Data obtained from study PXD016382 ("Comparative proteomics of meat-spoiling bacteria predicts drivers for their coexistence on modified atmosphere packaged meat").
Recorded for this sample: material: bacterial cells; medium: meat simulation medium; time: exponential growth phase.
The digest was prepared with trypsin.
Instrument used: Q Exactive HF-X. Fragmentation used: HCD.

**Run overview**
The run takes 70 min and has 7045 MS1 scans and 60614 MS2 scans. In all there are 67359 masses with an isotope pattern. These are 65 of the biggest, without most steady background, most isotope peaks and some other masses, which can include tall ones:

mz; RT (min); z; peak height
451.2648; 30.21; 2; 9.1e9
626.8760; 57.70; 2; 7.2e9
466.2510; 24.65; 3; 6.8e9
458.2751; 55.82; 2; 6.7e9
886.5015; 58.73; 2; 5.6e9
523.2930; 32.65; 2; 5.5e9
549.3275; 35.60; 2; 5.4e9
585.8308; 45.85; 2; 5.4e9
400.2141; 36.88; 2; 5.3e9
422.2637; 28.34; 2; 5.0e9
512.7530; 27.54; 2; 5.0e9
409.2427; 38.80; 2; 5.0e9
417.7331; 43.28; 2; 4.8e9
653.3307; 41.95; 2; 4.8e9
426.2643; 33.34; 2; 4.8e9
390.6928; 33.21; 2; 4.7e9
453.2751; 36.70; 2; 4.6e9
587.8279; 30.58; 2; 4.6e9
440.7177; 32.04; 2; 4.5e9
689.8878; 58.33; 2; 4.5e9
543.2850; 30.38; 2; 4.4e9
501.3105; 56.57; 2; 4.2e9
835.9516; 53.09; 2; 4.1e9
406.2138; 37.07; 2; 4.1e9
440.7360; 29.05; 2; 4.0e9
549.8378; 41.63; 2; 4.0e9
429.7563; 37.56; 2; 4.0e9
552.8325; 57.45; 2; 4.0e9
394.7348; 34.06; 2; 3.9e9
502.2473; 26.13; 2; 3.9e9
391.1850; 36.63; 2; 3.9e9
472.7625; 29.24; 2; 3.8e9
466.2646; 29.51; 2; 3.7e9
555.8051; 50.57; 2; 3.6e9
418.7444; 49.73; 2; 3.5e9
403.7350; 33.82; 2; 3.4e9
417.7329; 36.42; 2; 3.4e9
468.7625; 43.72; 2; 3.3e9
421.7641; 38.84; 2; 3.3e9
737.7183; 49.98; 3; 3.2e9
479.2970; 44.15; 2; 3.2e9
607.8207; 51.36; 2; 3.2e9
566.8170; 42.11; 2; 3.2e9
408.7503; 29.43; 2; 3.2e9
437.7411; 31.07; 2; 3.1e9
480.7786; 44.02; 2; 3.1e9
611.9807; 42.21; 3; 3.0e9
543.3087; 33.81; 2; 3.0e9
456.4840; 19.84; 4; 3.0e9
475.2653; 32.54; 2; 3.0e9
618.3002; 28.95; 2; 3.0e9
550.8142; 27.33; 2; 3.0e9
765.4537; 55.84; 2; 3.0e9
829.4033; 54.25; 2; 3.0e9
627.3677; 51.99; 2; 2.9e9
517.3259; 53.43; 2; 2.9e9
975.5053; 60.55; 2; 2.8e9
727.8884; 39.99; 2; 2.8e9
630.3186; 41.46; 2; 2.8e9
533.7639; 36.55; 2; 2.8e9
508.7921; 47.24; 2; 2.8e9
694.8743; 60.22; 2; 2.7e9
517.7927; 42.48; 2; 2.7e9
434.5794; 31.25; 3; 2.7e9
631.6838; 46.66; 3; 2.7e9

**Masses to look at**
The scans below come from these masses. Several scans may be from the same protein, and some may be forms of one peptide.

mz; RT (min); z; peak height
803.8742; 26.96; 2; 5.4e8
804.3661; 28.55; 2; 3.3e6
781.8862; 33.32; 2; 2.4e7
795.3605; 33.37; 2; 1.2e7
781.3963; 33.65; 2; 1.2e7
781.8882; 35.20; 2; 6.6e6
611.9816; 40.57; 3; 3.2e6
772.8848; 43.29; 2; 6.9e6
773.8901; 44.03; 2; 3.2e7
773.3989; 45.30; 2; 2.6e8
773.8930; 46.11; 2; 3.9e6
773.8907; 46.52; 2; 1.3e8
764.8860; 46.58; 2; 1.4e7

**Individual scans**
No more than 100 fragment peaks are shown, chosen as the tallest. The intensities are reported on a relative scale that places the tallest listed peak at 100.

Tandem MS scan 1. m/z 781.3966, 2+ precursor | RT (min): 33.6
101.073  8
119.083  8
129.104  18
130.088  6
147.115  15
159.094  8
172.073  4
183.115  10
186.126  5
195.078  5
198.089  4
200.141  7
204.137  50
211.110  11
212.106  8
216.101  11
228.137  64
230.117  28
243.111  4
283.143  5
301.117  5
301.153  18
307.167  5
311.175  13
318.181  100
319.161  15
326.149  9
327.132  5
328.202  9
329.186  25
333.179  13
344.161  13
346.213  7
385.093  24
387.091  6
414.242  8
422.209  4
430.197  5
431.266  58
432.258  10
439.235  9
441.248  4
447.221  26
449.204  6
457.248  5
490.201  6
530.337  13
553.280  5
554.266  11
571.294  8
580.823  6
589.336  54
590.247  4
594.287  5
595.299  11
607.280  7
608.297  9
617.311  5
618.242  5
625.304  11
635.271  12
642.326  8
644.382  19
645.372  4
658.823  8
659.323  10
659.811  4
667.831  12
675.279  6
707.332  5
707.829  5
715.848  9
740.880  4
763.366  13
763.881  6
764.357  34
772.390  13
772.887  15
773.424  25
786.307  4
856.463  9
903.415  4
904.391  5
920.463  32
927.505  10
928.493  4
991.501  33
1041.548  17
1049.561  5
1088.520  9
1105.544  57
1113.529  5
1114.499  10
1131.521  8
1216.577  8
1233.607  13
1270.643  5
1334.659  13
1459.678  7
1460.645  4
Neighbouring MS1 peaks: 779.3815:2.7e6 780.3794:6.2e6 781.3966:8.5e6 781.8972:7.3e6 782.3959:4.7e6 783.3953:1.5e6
Labelled peaks: y1 (147.12) | y2 (204.14) | y3 (318.18) | y4 (431.27) | y5 (530.34) | y6 (644.38) | y7 (773.42) | y8 (920.46) | y9 (991.50) | y10 (1105.54) | y11 (1233.61) | y11(2+) (617.31) | y12 (1334.66) | y12(2+) (667.83) | b2 (228.14) | b3 (329.19) | b4 (457.25) | b5 (571.29) | b6 (642.33) | b10 (1131.52) | y1-H2O (129.10) | y1-NH3 (130.09) | y2-H2O (186.13) | y3-NH3 (301.15) | y4-NH3 (414.24) | y8-CH4SO (856.46) | y9-CH4SO (927.51) | y10-CH4SO (1041.55) | y10-NH3 (1088.52) | y11-NH3 (1216.58) | y11-H2O(2+) (608.30) | y12-H2O(2+) (658.82) | y12-NH3(2+) (659.32) | y13-H2O(2+) (715.85) | b2-NH3 (211.11) | b3-H2O (311.18) | b4-H2O (439.24) | b5-H2O (553.28) | b5-NH3 (554.27) | b6-NH3 (625.30) | b10-NH3 (1114.50) | a2 (200.14) | precursor-H2O(2+) (772.39) | precursor-NH3(2+) (772.89) | internal NG (172.07) | internal NT-H2O (198.09) | internal TQ-H2O (212.11) | internal NT (216.10) | internal TQ (230.12) | internal QN (243.11) | internal NTQ-H2O (326.15) | internal NTQ (344.16) | internal NVIN (441.25) | internal M[+15.9949]ENV (490.20) | immonium Q (101.07)
Suggested sequence: INTQNAM[+15.9949]ENVINGK, 99%

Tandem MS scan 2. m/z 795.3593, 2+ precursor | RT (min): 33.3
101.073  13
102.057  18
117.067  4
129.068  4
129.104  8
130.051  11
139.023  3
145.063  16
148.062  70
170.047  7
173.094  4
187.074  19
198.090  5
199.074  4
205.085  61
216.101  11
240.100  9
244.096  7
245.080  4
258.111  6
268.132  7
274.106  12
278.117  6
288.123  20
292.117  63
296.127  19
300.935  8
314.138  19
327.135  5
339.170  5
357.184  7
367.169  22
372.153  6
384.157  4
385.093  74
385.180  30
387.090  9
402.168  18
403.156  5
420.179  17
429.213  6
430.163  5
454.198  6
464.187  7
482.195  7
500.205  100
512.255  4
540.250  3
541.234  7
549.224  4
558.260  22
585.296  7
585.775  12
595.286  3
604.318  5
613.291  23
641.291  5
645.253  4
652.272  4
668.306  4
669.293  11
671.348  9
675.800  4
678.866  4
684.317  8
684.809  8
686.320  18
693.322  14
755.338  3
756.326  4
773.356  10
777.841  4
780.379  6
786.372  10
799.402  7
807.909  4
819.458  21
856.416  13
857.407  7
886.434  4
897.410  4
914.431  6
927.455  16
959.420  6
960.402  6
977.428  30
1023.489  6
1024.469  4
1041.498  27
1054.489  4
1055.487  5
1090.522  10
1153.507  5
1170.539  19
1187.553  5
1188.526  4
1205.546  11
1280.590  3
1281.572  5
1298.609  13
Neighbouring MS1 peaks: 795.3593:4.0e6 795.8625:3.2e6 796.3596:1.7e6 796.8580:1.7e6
Labelled peaks: y1 (148.06) | y2 (205.09) | y3 (292.12) | y4 (420.18) | y5 (549.22) | y9 (977.43) | y10 (1090.52) | y11 (1205.55) | b3 (314.14) | b4 (385.18) | b5 (500.21) | b6 (613.29) | b8 (856.42) | b9 (927.46) | b10 (1041.50) | b11 (1170.54) | b11(2+) (585.78) | b12 (1298.61) | b13(2+) (693.32) | y1-H2O (130.05) | y2-H2O (187.07) | y3-H2O (274.11) | y4-H2O (402.17) | y4-NH3 (403.16) | y6-H2O (645.25) | y9-H2O (959.42) | y9-NH3 (960.40) | y11-NH3 (1188.53) | b3-H2O (296.13) | b4-H2O (367.17) | b5-H2O (482.20) | b6-H2O (595.29) | b10-H2O (1023.49) | b10-NH3 (1024.47) | b11-NH3 (1153.51) | b12-H2O (1280.59) | b12-NH3 (1281.57) | b12-NH3(2+) (641.29) | b13-H2O(2+) (684.32) | b13-NH3(2+) (684.81) | a4 (357.18) | a6 (585.30) | internal SG-CO (117.07) | internal SG (145.06) | internal TA (173.09) | internal QS-H2O (198.09) | internal QS (216.10) | internal EQ-H2O (240.10) | internal NE (244.10) | internal EQ (258.11) | internal TAD (288.12) | internal KDAN (429.21) | internal DANE (430.16) | immonium Q (101.07) | immonium E (102.06)
Suggested sequence: [-17.0265]-QTTADIKDANEQSGE, 99%

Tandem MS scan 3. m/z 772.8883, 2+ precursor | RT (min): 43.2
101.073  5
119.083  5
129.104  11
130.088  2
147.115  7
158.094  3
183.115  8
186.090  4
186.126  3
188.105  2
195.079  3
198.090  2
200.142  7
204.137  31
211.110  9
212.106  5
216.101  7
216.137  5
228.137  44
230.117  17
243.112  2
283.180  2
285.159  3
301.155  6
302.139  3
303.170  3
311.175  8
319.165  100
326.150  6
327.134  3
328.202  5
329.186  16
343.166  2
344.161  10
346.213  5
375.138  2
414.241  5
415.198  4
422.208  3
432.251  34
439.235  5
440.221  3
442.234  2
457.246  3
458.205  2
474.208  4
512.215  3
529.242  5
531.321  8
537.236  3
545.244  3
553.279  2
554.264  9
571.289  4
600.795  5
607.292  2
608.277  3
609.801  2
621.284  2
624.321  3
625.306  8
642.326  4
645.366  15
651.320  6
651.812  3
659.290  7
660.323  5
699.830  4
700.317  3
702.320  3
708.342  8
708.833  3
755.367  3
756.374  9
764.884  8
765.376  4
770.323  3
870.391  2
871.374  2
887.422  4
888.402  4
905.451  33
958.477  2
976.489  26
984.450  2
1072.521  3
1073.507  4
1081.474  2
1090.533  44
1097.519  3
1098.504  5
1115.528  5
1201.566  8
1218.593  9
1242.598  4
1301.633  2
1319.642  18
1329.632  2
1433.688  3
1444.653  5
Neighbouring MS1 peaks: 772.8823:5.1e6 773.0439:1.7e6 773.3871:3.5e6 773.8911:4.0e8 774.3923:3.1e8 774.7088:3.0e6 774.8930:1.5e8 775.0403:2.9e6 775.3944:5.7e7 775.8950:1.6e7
Labelled peaks: y1 (147.12) | y2 (204.14) | y3 (301.16) | y4 (414.24) | b2 (228.14) | b3 (329.19) | b4 (457.25) | b5 (571.29) | b6 (642.33) | y1-H2O (129.10) | y1-NH3 (130.09) | y2-H2O (186.13) | b2-NH3 (211.11) | b3-H2O (311.18) | b4-H2O (439.24) | b4-NH3 (440.22) | b5-H2O (553.28) | b5-NH3 (554.26) | b6-H2O (624.32) | b6-NH3 (625.31) | a2 (200.14) | internal NTQ-H2O (326.15) | internal ENV (343.17) | internal NTQ (344.16) | internal TQNA (415.20) | internal NTQN (458.21) | immonium Q (101.07)
Suggested sequence: INTQNAM[+15.9949]ENVIN[-17.0265]GK, 35%

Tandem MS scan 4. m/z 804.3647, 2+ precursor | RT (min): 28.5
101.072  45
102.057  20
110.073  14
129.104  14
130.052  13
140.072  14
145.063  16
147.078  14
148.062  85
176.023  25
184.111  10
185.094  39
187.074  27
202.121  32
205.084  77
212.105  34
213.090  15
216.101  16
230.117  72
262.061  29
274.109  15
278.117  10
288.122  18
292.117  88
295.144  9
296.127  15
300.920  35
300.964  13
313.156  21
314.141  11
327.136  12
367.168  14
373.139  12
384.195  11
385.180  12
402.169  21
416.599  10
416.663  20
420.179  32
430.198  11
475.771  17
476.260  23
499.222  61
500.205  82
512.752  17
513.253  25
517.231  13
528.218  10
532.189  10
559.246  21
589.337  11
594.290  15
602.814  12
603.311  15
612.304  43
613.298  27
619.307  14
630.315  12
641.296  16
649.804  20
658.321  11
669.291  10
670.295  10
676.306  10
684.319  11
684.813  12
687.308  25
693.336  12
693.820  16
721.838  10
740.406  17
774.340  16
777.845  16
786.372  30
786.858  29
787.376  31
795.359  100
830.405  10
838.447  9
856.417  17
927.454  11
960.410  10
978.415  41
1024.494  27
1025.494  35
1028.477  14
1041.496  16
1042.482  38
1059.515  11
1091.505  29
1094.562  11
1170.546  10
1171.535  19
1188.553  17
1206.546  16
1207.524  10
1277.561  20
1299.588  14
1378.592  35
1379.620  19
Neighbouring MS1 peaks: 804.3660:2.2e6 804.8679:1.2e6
Relative to scan 2, the neutral mass is about 18.01 Da heavier. The peaks in common include that scan's y1, y2, y3 and y4. Moved by the same mass: scan 2's b10 to 1059.52, b11 to 1188.55.
Labelled peaks: y1 (148.06) | y2 (205.08) | y3 (292.12) | y4 (420.18) | y9 (978.42) | y10 (1091.51) | y12 (1277.56) | b2 (230.12) | b5 (517.23) | b6 (630.32) | b10 (1059.52) | b11 (1188.55) | y1-H2O (130.05) | y2-H2O (187.07) | y3-H2O (274.11) | y4-H2O (402.17) | y5-NH3 (532.19) | y9-H2O (960.41) | b2-H2O (212.11) | b2-NH3 (213.09) | b3-H2O (313.16) | b3-NH3 (314.14) | b4-H2O (384.20) | b4-NH3 (385.18) | b5-H2O (499.22) | b5-NH3 (500.21) | b6-H2O (612.30) | b6-NH3 (613.30) | b7-H2O (740.41) | b8-NH3 (856.42) | b9-NH3 (927.45) | b10-H2O (1041.50) | b10-NH3 (1042.48) | b11-H2O (1170.55) | b11-NH3 (1171.54) | b12-NH3 (1299.59) | b12-H2O(2+) (649.80) | b13-NH3(2+) (693.82) | b14-H2O(2+) (721.84) | a1 (101.07) | a2 (202.12) | precursor-H2O(2+) (795.36) | internal SG (145.06) | internal QS (216.10) | internal TAD (288.12) | internal N[+0.9840]EQ (373.14) | internal KDAN[+0.9840] (430.20) | immonium E (102.06)
Suggested sequence: QTTADIKDAN[+0.9840]EQSGE, 95%

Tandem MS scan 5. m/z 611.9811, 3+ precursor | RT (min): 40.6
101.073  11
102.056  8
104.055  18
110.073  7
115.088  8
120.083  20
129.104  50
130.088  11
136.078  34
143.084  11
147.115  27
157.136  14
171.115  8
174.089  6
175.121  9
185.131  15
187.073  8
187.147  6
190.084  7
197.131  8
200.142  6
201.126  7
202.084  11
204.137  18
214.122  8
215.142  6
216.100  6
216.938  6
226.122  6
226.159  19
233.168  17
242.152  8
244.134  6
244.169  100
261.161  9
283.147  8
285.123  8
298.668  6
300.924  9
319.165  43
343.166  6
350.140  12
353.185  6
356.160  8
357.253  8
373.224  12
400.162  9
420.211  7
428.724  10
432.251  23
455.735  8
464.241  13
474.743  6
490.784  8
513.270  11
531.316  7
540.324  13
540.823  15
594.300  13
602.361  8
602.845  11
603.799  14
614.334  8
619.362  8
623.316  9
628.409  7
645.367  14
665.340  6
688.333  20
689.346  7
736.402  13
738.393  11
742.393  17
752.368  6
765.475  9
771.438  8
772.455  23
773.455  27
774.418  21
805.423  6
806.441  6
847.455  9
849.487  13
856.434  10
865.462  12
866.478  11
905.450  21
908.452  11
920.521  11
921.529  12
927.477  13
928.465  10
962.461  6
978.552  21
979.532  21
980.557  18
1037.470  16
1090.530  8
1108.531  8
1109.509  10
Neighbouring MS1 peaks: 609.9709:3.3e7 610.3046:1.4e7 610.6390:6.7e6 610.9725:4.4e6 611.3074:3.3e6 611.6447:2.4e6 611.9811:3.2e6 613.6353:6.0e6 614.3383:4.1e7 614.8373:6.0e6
Labelled peaks: y1 (147.12) | y2 (204.14) | y3 (319.17) | y4 (432.25) | y5 (531.32) | y6 (645.37) | y8 (905.45) | y10 (1090.53) | b5 (614.33) | b6 (742.39) | b7 (856.43) | b7(2+) (428.72) | b8 (927.48) | b8(2+) (464.24) | y1-H2O (129.10) | y1-NH3 (130.09) | b5-H2O(2+) (298.67) | b7-NH3(2+) (420.21) | a1 (102.06) | internal ENV (343.17) | immonium Q (101.07) | immonium M (104.06)
Suggested sequence: ERINTQNAMENVIN[+0.9840]GK at M+2, 75%

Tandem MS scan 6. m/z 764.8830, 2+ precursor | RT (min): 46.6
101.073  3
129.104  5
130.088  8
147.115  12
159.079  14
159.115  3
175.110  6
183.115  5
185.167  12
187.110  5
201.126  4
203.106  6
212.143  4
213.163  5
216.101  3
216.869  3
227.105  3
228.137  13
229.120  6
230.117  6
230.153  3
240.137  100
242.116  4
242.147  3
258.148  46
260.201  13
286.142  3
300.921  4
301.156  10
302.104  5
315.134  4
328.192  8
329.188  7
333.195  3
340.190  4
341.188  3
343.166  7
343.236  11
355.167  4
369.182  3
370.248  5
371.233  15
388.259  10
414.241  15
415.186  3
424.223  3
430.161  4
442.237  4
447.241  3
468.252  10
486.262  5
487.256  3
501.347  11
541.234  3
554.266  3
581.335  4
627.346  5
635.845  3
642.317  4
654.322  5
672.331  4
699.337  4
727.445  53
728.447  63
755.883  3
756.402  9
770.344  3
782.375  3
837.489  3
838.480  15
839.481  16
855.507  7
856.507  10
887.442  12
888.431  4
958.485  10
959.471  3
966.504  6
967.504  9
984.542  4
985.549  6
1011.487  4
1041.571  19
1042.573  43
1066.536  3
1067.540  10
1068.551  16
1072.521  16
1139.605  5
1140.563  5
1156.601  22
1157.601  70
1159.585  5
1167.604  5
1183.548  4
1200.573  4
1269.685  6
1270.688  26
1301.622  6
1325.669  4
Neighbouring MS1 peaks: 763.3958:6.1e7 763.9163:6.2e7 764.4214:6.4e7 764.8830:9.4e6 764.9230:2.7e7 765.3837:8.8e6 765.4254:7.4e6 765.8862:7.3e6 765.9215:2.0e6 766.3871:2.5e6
Labelled peaks: y1 (147.12) | y3 (301.16) | y4 (414.24) | y6 (627.35) | y7 (756.40) | y8 (887.44) | y9 (958.49) | y10 (1072.52) | y11 (1200.57) | y12 (1301.62) | b2 (228.14) | b3 (329.19) | b6 (642.32) | y1-H2O (129.10) | y1-NH3 (130.09) | y2-NH3 (187.11) | y11-NH3 (1183.55) | y13-H2O(2+) (699.34) | b5-NH3 (554.27) | precursor-H2O(2+) (755.88) | immonium Q (101.07)
Suggested sequence: INTQNAMENVIN[-17.0265]GK, 30%

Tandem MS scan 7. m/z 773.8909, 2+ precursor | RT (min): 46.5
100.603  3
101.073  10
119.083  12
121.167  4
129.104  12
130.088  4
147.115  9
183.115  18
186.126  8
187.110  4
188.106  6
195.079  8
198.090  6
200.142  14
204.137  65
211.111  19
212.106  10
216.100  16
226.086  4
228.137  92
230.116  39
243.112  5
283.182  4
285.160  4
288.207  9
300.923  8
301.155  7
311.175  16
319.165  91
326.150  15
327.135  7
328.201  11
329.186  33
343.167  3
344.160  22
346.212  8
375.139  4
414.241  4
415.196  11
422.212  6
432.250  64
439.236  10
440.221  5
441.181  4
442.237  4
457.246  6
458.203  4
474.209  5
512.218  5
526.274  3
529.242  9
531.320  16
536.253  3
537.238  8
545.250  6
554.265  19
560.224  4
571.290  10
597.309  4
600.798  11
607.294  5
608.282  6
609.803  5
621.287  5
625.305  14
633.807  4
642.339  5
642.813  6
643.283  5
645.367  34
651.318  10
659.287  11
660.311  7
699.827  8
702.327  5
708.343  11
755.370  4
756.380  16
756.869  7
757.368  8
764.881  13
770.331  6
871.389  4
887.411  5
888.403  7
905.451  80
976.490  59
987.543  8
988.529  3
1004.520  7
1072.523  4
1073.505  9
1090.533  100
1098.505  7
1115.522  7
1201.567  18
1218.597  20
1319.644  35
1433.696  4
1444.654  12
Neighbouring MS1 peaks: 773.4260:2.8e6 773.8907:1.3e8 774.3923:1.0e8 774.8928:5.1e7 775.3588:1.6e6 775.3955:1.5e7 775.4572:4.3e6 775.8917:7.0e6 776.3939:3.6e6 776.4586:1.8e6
Relative to scan 1, the neutral mass is about 15.01 Da lighter. Shared peaks include that scan's b2, b3, b4, b5, y1 and y2. Moved by the same mass, divided by the ion's charge: scan 1's y8 to 905.45, y9 to 976.49, y10 to 1090.53, y11 to 1218.60, y11(2+) to 609.80.
Labelled peaks: y1 (147.12) | y2 (204.14) | y3 (319.17) | y4 (432.25) | y5 (531.32) | y6 (645.37) | y8 (905.45) | y9 (976.49) | y10 (1090.53) | y11 (1218.60) | y11(2+) (609.80) | y12 (1319.64) | y13 (1433.70) | b2 (228.14) | b3 (329.19) | b4 (457.25) | b5 (571.29) | b10 (1115.52) | y1-H2O (129.10) | y1-NH3 (130.09) | y2-H2O (186.13) | y2-NH3 (187.11) | y3-H2O (301.16) | y4-H2O (414.24) | y10-H2O (1072.52) | y10-NH3 (1073.51) | y11-NH3 (1201.57) | y11-H2O(2+) (600.80) | y12-H2O(2+) (651.32) | y13-H2O(2+) (708.34) | b2-NH3 (211.11) | b3-H2O (311.18) | b4-H2O (439.24) | b4-NH3 (440.22) | b5-NH3 (554.27) | b6-NH3 (625.31) | b10-NH3 (1098.51) | a2 (200.14) | precursor-H2O(2+) (764.88) | internal NT-CO (188.11) | internal NT-H2O (198.09) | internal TQ-H2O (212.11) | internal NT (216.10) | internal TQ (230.12) | internal QN (243.11) | internal NTQ-H2O (326.15) | internal ENV (343.17) | internal NTQ (344.16) | internal MEN (375.14) | internal TQNA (415.20) | internal NVIN[+0.9840] (442.24) | internal NTQN (458.20) | internal MENV (474.21) | immonium Q (101.07)
Suggested sequence: INTQNAMENVIN[+0.9840]GK, 99%

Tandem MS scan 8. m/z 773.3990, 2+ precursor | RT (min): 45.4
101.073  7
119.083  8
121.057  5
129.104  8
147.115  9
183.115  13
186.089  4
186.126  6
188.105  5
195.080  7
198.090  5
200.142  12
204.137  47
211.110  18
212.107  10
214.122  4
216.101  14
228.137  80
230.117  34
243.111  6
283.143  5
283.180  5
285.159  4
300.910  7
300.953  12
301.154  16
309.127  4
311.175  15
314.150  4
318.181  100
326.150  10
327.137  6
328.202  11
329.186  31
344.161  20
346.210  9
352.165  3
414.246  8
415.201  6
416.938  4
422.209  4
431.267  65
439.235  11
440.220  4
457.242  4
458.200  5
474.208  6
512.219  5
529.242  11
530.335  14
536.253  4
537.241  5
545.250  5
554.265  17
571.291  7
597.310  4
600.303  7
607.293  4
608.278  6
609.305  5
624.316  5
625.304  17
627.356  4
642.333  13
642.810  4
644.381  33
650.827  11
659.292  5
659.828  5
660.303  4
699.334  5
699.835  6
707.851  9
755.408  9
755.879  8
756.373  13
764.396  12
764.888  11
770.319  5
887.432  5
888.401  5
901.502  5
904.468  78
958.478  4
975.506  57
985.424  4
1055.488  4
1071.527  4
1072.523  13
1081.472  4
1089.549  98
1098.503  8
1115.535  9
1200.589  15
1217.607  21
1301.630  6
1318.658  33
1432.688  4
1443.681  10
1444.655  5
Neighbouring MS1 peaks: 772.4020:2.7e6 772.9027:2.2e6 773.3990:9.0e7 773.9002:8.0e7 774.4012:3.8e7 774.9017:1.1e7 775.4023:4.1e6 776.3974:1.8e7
Compared with scan 7, this peptide measures about 0.98 Da lighter. Recurring here: that scan's b2, b3, b4, b5, b10, y1 and y2. Moved by the same mass: scan 7's y3 to 318.18, y4 to 431.27, y5 to 530.34, y6 to 644.38, y8 to 904.47.
Labelled peaks: y1 (147.12) | y2 (204.14) | y3 (318.18) | y4 (431.27) | y5 (530.34) | y6 (644.38) | y8 (904.47) | y9 (975.51) | y10 (1089.55) | y11 (1217.61) | y11(2+) (609.31) | y12 (1318.66) | y12(2+) (659.83) | b2 (228.14) | b3 (329.19) | b4 (457.24) | b5 (571.29) | b6 (642.33) | b10 (1115.54) | y1-H2O (129.10) | y2-H2O (186.13) | y3-NH3 (301.15) | y6-NH3 (627.36) | y7-H2O (755.41) | y8-NH3 (887.43) | y9-NH3 (958.48) | y10-NH3 (1072.52) | y11-NH3 (1200.59) | y11-H2O(2+) (600.30) | y12-NH3 (1301.63) | y12-H2O(2+) (650.83) | y13-H2O(2+) (707.85) | b2-NH3 (211.11) | b3-H2O (311.18) | b4-H2O (439.24) | b4-NH3 (440.22) | b5-NH3 (554.27) | b6-H2O (624.32) | b6-NH3 (625.30) | b10-NH3 (1098.50) | a2 (200.14) | precursor-H2O(2+) (764.40) | precursor-NH3(2+) (764.89) | internal NA (186.09) | internal NT-CO (188.11) | internal NT-H2O (198.09) | internal TQ-H2O (212.11) | internal NV (214.12) | internal NT (216.10) | internal TQ (230.12) | internal QN (243.11) | internal ING (285.16) | internal QNA (314.15) | internal NTQ-H2O (326.15) | internal NTQ (344.16) | internal TQNA (415.20) | internal MENV (474.21) | immonium Q (101.07)
Suggested sequence: INTQNAMENVINGK, 99%

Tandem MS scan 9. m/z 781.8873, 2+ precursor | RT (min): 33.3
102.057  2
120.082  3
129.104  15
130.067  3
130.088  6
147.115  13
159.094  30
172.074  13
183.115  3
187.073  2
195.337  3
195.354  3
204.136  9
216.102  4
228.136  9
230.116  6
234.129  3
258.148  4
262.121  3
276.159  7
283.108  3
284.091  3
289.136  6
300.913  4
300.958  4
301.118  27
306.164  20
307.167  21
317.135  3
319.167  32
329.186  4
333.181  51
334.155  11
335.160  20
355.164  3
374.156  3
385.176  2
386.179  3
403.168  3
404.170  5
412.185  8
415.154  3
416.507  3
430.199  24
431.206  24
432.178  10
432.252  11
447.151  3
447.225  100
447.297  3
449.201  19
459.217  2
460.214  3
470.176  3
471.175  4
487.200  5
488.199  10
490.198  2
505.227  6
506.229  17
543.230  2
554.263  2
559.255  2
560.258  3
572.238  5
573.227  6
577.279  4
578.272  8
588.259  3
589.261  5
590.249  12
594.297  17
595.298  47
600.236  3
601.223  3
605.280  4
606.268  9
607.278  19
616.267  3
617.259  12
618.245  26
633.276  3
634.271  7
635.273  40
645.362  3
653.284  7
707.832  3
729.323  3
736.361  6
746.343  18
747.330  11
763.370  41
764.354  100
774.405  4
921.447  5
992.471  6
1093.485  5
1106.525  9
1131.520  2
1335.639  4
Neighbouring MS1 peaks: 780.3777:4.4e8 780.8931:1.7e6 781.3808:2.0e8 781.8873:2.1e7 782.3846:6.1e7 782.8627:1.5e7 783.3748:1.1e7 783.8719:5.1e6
Against scan 1, this peptide measures about 0.98 Da heavier. The peaks in common include that scan's b2, b3, b10, y1 and y2. Moved by the same mass: that scan's y3 to 319.17, y4 to 432.25, y6 to 645.36, y7 to 774.41, y8 to 921.45.
Labelled peaks: y1 (147.12) | y2 (204.14) | y3 (319.17) | y4 (432.25) | y6 (645.36) | y7 (774.41) | y8 (921.45) | y9 (992.47) | y10 (1106.53) | y12 (1335.64) | b2 (228.14) | b3 (329.19) | b10 (1131.52) | y1-H2O (129.10) | y1-NH3 (130.09) | b5-NH3 (554.26) | immonium E (102.06)
Suggested sequence: INTQNAM[+15.9949]ENVIN[+0.9840]GK, 90%

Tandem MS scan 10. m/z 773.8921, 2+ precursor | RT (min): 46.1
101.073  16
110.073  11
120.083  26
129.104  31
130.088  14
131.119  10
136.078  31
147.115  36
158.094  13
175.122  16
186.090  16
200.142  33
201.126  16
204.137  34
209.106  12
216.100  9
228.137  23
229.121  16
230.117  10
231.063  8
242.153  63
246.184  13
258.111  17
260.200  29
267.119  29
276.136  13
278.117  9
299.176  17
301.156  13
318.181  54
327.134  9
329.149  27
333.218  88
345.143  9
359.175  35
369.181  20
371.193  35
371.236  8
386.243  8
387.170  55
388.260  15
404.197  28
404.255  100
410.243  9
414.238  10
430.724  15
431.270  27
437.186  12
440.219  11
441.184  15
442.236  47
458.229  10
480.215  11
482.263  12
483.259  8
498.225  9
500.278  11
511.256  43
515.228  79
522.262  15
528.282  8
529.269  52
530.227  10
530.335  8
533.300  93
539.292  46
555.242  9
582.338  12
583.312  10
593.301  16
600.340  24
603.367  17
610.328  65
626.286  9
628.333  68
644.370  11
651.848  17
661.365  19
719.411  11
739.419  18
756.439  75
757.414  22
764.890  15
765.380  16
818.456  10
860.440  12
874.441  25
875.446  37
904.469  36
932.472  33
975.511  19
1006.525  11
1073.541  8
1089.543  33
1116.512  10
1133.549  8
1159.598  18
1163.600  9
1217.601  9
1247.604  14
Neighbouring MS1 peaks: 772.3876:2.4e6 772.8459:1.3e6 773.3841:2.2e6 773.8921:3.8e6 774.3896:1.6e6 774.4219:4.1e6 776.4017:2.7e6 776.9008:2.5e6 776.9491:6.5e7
Compared with scan 8, the neutral mass is about 0.99 Da heavier. The peaks in common include that scan's y3, y4, y5, y6, y8, y9, y10 and y11. Shifted by that mass: scan 8's b2 to 229.12, b4 to 458.23, b10 to 1116.51.
Labelled peaks: y1 (147.12) | y2 (204.14) | y3 (318.18) | y4 (431.27) | y5 (530.34) | y6 (644.37) | y8 (904.47) | y9 (975.51) | y10 (1089.54) | y11 (1217.60) | b2 (229.12) | b4 (458.23) | b10 (1116.51) | y1-H2O (129.10) | y1-NH3 (130.09) | y3-NH3 (301.16) | y4-NH3 (414.24) | b4-H2O (440.22) | b5-NH3 (555.24) | b6-NH3 (626.29) | a2 (201.13) | precursor-H2O(2+) (764.89) | precursor-NH3(2+) (765.38) | immonium Q (101.07)
Suggested sequence: IN[+0.9840]TQNAMENVINGK, 98%

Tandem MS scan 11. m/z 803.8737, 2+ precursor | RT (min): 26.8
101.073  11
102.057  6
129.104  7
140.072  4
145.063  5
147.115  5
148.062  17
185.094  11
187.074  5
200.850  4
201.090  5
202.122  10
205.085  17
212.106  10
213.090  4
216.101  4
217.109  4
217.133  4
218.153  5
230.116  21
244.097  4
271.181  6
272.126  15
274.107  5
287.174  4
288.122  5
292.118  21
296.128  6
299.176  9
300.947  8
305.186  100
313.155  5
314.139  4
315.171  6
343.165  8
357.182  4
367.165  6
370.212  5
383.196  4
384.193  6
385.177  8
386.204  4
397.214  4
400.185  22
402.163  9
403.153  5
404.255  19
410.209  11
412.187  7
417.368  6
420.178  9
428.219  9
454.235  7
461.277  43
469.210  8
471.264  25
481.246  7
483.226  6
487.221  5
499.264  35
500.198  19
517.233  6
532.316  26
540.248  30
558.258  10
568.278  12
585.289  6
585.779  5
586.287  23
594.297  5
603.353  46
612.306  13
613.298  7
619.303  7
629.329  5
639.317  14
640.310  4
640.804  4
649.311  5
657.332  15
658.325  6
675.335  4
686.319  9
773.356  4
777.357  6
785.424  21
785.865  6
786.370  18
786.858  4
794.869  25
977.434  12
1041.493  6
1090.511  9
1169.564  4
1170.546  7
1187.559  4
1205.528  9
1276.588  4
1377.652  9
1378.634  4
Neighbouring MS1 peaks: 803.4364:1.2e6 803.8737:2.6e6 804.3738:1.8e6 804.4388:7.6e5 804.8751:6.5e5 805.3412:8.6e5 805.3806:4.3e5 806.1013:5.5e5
Relative to scan 4, this peptide measures about 0.98 Da lighter. Recurring here: scan 4's b2, b5, y1, y2, y3 and y4. Moved by the same mass: that scan's b11 to 1187.56, y9 to 977.43, y10 to 1090.51, y12 to 1276.59.
Labelled peaks: y1 (148.06) | y2 (205.09) | y3 (292.12) | y4 (420.18) | y9 (977.43) | y10 (1090.51) | y11 (1205.53) | y12 (1276.59) | y13 (1377.65) | b2 (230.12) | b5 (517.23) | b11 (1187.56) | b11(2+) (594.30) | b12(2+) (658.33) | y2-H2O (187.07) | y3-H2O (274.11) | y4-H2O (402.16) | y4-NH3 (403.15) | b2-H2O (212.11) | b2-NH3 (213.09) | b3-H2O (313.16) | b3-NH3 (314.14) | b4-H2O (384.19) | b4-NH3 (385.18) | b5-NH3 (500.20) | b6-H2O (612.31) | b6-NH3 (613.30) | b8-H2O(2+) (428.22) | b10-NH3 (1041.49) | b11-H2O (1169.56) | b11-NH3 (1170.55) | b11-H2O(2+) (585.29) | b11-NH3(2+) (585.78) | b12-H2O(2+) (649.31) | a1 (101.07) | a2 (202.12) | precursor-H2O(2+) (794.87) | internal TAD (288.12) | internal KDA (315.17) | immonium E (102.06)
Suggested sequence: QTTADIKDANEQSGE, 99%

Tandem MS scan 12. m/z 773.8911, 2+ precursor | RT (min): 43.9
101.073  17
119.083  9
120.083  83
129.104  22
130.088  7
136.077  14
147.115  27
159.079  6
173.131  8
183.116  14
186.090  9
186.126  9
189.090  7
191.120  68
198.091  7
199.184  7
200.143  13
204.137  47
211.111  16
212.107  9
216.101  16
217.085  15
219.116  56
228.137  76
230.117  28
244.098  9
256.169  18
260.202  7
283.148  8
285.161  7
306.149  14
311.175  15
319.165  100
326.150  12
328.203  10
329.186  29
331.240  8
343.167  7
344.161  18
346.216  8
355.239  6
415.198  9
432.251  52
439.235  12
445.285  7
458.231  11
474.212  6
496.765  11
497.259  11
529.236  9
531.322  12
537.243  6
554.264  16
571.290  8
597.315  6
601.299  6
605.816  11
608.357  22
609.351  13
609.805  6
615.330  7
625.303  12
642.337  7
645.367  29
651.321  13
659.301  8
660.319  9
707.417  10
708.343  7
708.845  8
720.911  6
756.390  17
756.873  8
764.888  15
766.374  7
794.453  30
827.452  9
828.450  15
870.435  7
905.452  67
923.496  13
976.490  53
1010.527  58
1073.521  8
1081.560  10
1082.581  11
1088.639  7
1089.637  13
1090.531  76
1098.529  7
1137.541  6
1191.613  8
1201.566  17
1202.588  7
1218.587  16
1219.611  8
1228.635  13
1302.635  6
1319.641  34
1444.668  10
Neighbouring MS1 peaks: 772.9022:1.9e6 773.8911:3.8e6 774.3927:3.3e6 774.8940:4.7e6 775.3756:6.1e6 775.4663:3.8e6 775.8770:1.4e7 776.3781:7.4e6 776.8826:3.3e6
The same precursor as scan 7, but 3 min earlier. The peaks in common include scan 7's y5, y6, y8, y9, y10, y11, y11(2+) and y12.
Labelled peaks: y1 (147.12) | y2 (204.14) | y3 (319.17) | y4 (432.25) | y5 (531.32) | y6 (645.37) | y8 (905.45) | y9 (976.49) | y10 (1090.53) | y11 (1218.59) | y11(2+) (609.81) | y12 (1319.64) | y12(2+) (660.32) | b2 (228.14) | b3 (329.19) | b5 (571.29) | y1-H2O (129.10) | y1-NH3 (130.09) | y2-H2O (186.13) | y11-NH3 (1201.57) | y12-H2O(2+) (651.32) | y13-H2O(2+) (708.34) | b2-NH3 (211.11) | b3-H2O (311.18) | b4-H2O (439.24) | b5-NH3 (554.26) | b6-NH3 (625.30) | a2 (200.14) | precursor-H2O(2+) (764.89) | internal NA (186.09) | internal NT-H2O (198.09) | internal TQ-H2O (212.11) | internal NT (216.10) | internal TQ (230.12) | internal EN (244.10) | internal NTQ-H2O (326.15) | internal ENV (343.17) | internal NTQ (344.16) | internal TQNA (415.20) | immonium Q (101.07) | y13-H2O(2+) isotope (708.85)
Suggested sequence: INTQNAMENVIN[+0.9840]GK, 99%

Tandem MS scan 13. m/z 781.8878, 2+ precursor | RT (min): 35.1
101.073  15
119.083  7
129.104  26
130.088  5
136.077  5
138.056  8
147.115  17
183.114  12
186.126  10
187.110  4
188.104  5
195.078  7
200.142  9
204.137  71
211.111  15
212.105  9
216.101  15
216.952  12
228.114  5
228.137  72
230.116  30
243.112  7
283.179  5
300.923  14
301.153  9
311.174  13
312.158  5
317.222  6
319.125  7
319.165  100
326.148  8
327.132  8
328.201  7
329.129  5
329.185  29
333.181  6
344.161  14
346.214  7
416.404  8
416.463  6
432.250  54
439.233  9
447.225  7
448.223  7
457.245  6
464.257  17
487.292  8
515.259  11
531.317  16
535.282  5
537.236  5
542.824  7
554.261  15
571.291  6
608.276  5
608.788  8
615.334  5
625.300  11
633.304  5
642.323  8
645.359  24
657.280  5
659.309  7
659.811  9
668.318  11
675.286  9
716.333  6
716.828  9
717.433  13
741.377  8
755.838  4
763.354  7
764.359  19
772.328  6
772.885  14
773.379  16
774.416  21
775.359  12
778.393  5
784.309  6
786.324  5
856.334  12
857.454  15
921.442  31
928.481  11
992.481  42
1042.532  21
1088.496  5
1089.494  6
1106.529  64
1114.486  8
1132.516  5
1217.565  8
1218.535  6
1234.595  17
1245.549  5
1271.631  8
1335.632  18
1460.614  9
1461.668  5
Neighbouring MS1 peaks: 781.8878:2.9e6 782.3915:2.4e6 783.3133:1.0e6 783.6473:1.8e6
The same precursor as scan 9, but 2 min later. Recurring here: that scan's y3, y4, y6, y7, y8, y9, y10 and y12.
Labelled peaks: y1 (147.12) | y2 (204.14) | y3 (319.17) | y4 (432.25) | y5 (531.32) | y6 (645.36) | y7 (774.42) | y8 (921.44) | y9 (992.48) | y10 (1106.53) | y11 (1234.60) | y12 (1335.63) | y12(2+) (668.32) | b2 (228.14) | b3 (329.19) | b4 (457.25) | b5 (571.29) | b6 (642.32) | y1-H2O (129.10) | y1-NH3 (130.09) | y2-H2O (186.13) | y2-NH3 (187.11) | y3-H2O (301.15) | y9-CH4SO (928.48) | y10-CH4SO (1042.53) | y10-H2O (1088.50) | y10-NH3 (1089.49) | y11-NH3 (1217.57) | y11-H2O(2+) (608.79) | y12-CH4SO (1271.63) | y12-H2O(2+) (659.31) | y12-NH3(2+) (659.81) | y13-H2O(2+) (716.33) | y13-NH3(2+) (716.83) | b2-NH3 (211.11) | b3-H2O (311.17) | b3-NH3 (312.16) | b4-H2O (439.23) | b5-NH3 (554.26) | b6-NH3 (625.30) | b7-NH3 (772.33) | b10-NH3 (1114.49) | a2 (200.14) | precursor-H2O(2+) (772.89) | precursor-NH3(2+) (773.38) | internal NT-CO (188.10) | internal TQ-H2O (212.11) | internal NT (216.10) | internal TQ (230.12) | internal QN (243.11) | internal NTQ-H2O (326.15) | internal NTQ (344.16) | immonium Q (101.07)
Suggested sequence: INTQNAM[+15.9949]ENVIN[+0.9840]GK, 99%

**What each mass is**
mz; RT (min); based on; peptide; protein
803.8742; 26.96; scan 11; QTTADIKDANEQSGE; Glycerol-3-phosphate ABC transporter, periplasmic glycerol-3-phosphate-binding protein (TC 3.A.1.1.3) (A0ABM9V692)
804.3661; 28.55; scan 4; QTTADIKDAN[+0.9840]EQSGE; Glycerol-3-phosphate ABC transporter, periplasmic glycerol-3-phosphate-binding protein (TC 3.A.1.1.3) (A0ABM9V692)
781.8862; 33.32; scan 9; INTQNAM[+15.9949]ENVIN[+0.9840]GK; Glycerol-3-phosphate ABC transporter, periplasmic glycerol-3-phosphate-binding protein (TC 3.A.1.1.3) (A0ABM9V692)
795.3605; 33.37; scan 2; [-17.0265]-QTTADIKDANEQSGE; Glycerol-3-phosphate ABC transporter, periplasmic glycerol-3-phosphate-binding protein (TC 3.A.1.1.3) (A0ABM9V692)
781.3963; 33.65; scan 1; INTQNAM[+15.9949]ENVINGK; Glycerol-3-phosphate ABC transporter, periplasmic glycerol-3-phosphate-binding protein (TC 3.A.1.1.3) (A0ABM9V692)
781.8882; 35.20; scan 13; INTQNAM[+15.9949]ENVIN[+0.9840]GK; Glycerol-3-phosphate ABC transporter, periplasmic glycerol-3-phosphate-binding protein (TC 3.A.1.1.3) (A0ABM9V692)
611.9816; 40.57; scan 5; ERINTQNAMENVIN[+0.9840]GK at M+2 (uncertain); Glycerol-3-phosphate ABC transporter, periplasmic glycerol-3-phosphate-binding protein (TC 3.A.1.1.3) (A0ABM9V692), if the peptide is right
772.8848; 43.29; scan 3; INTQNAM[+15.9949]ENVIN[-17.0265]GK (only a guess); Glycerol-3-phosphate ABC transporter, periplasmic glycerol-3-phosphate-binding protein (TC 3.A.1.1.3) (A0ABM9V692), if the peptide is right
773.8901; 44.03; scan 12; INTQNAMENVIN[+0.9840]GK; Glycerol-3-phosphate ABC transporter, periplasmic glycerol-3-phosphate-binding protein (TC 3.A.1.1.3) (A0ABM9V692)
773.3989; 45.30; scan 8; INTQNAMENVINGK; Glycerol-3-phosphate ABC transporter, periplasmic glycerol-3-phosphate-binding protein (TC 3.A.1.1.3) (A0ABM9V692)
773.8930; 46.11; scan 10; IN[+0.9840]TQNAMENVINGK; Glycerol-3-phosphate ABC transporter, periplasmic glycerol-3-phosphate-binding protein (TC 3.A.1.1.3) (A0ABM9V692)
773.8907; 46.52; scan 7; INTQNAMENVIN[+0.9840]GK; Glycerol-3-phosphate ABC transporter, periplasmic glycerol-3-phosphate-binding protein (TC 3.A.1.1.3) (A0ABM9V692)
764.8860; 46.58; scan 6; INTQNAMENVIN[-17.0265]GK (only a guess); Glycerol-3-phosphate ABC transporter, periplasmic glycerol-3-phosphate-binding protein (TC 3.A.1.1.3) (A0ABM9V692), if the peptide is right

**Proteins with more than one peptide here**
- Scans 1, 2, 4, 7, 8, 9, 10, 11, 12 and 13: 2 peptides of Glycerol-3-phosphate ABC transporter, periplasmic glycerol-3-phosphate-binding protein (TC 3.A.1.1.3) (C122C_0020, A0ABM9V692). These scans cover residues 403-416 and 428-442 of its 442 residues. Scans 3, 5 and 6 may belong here too.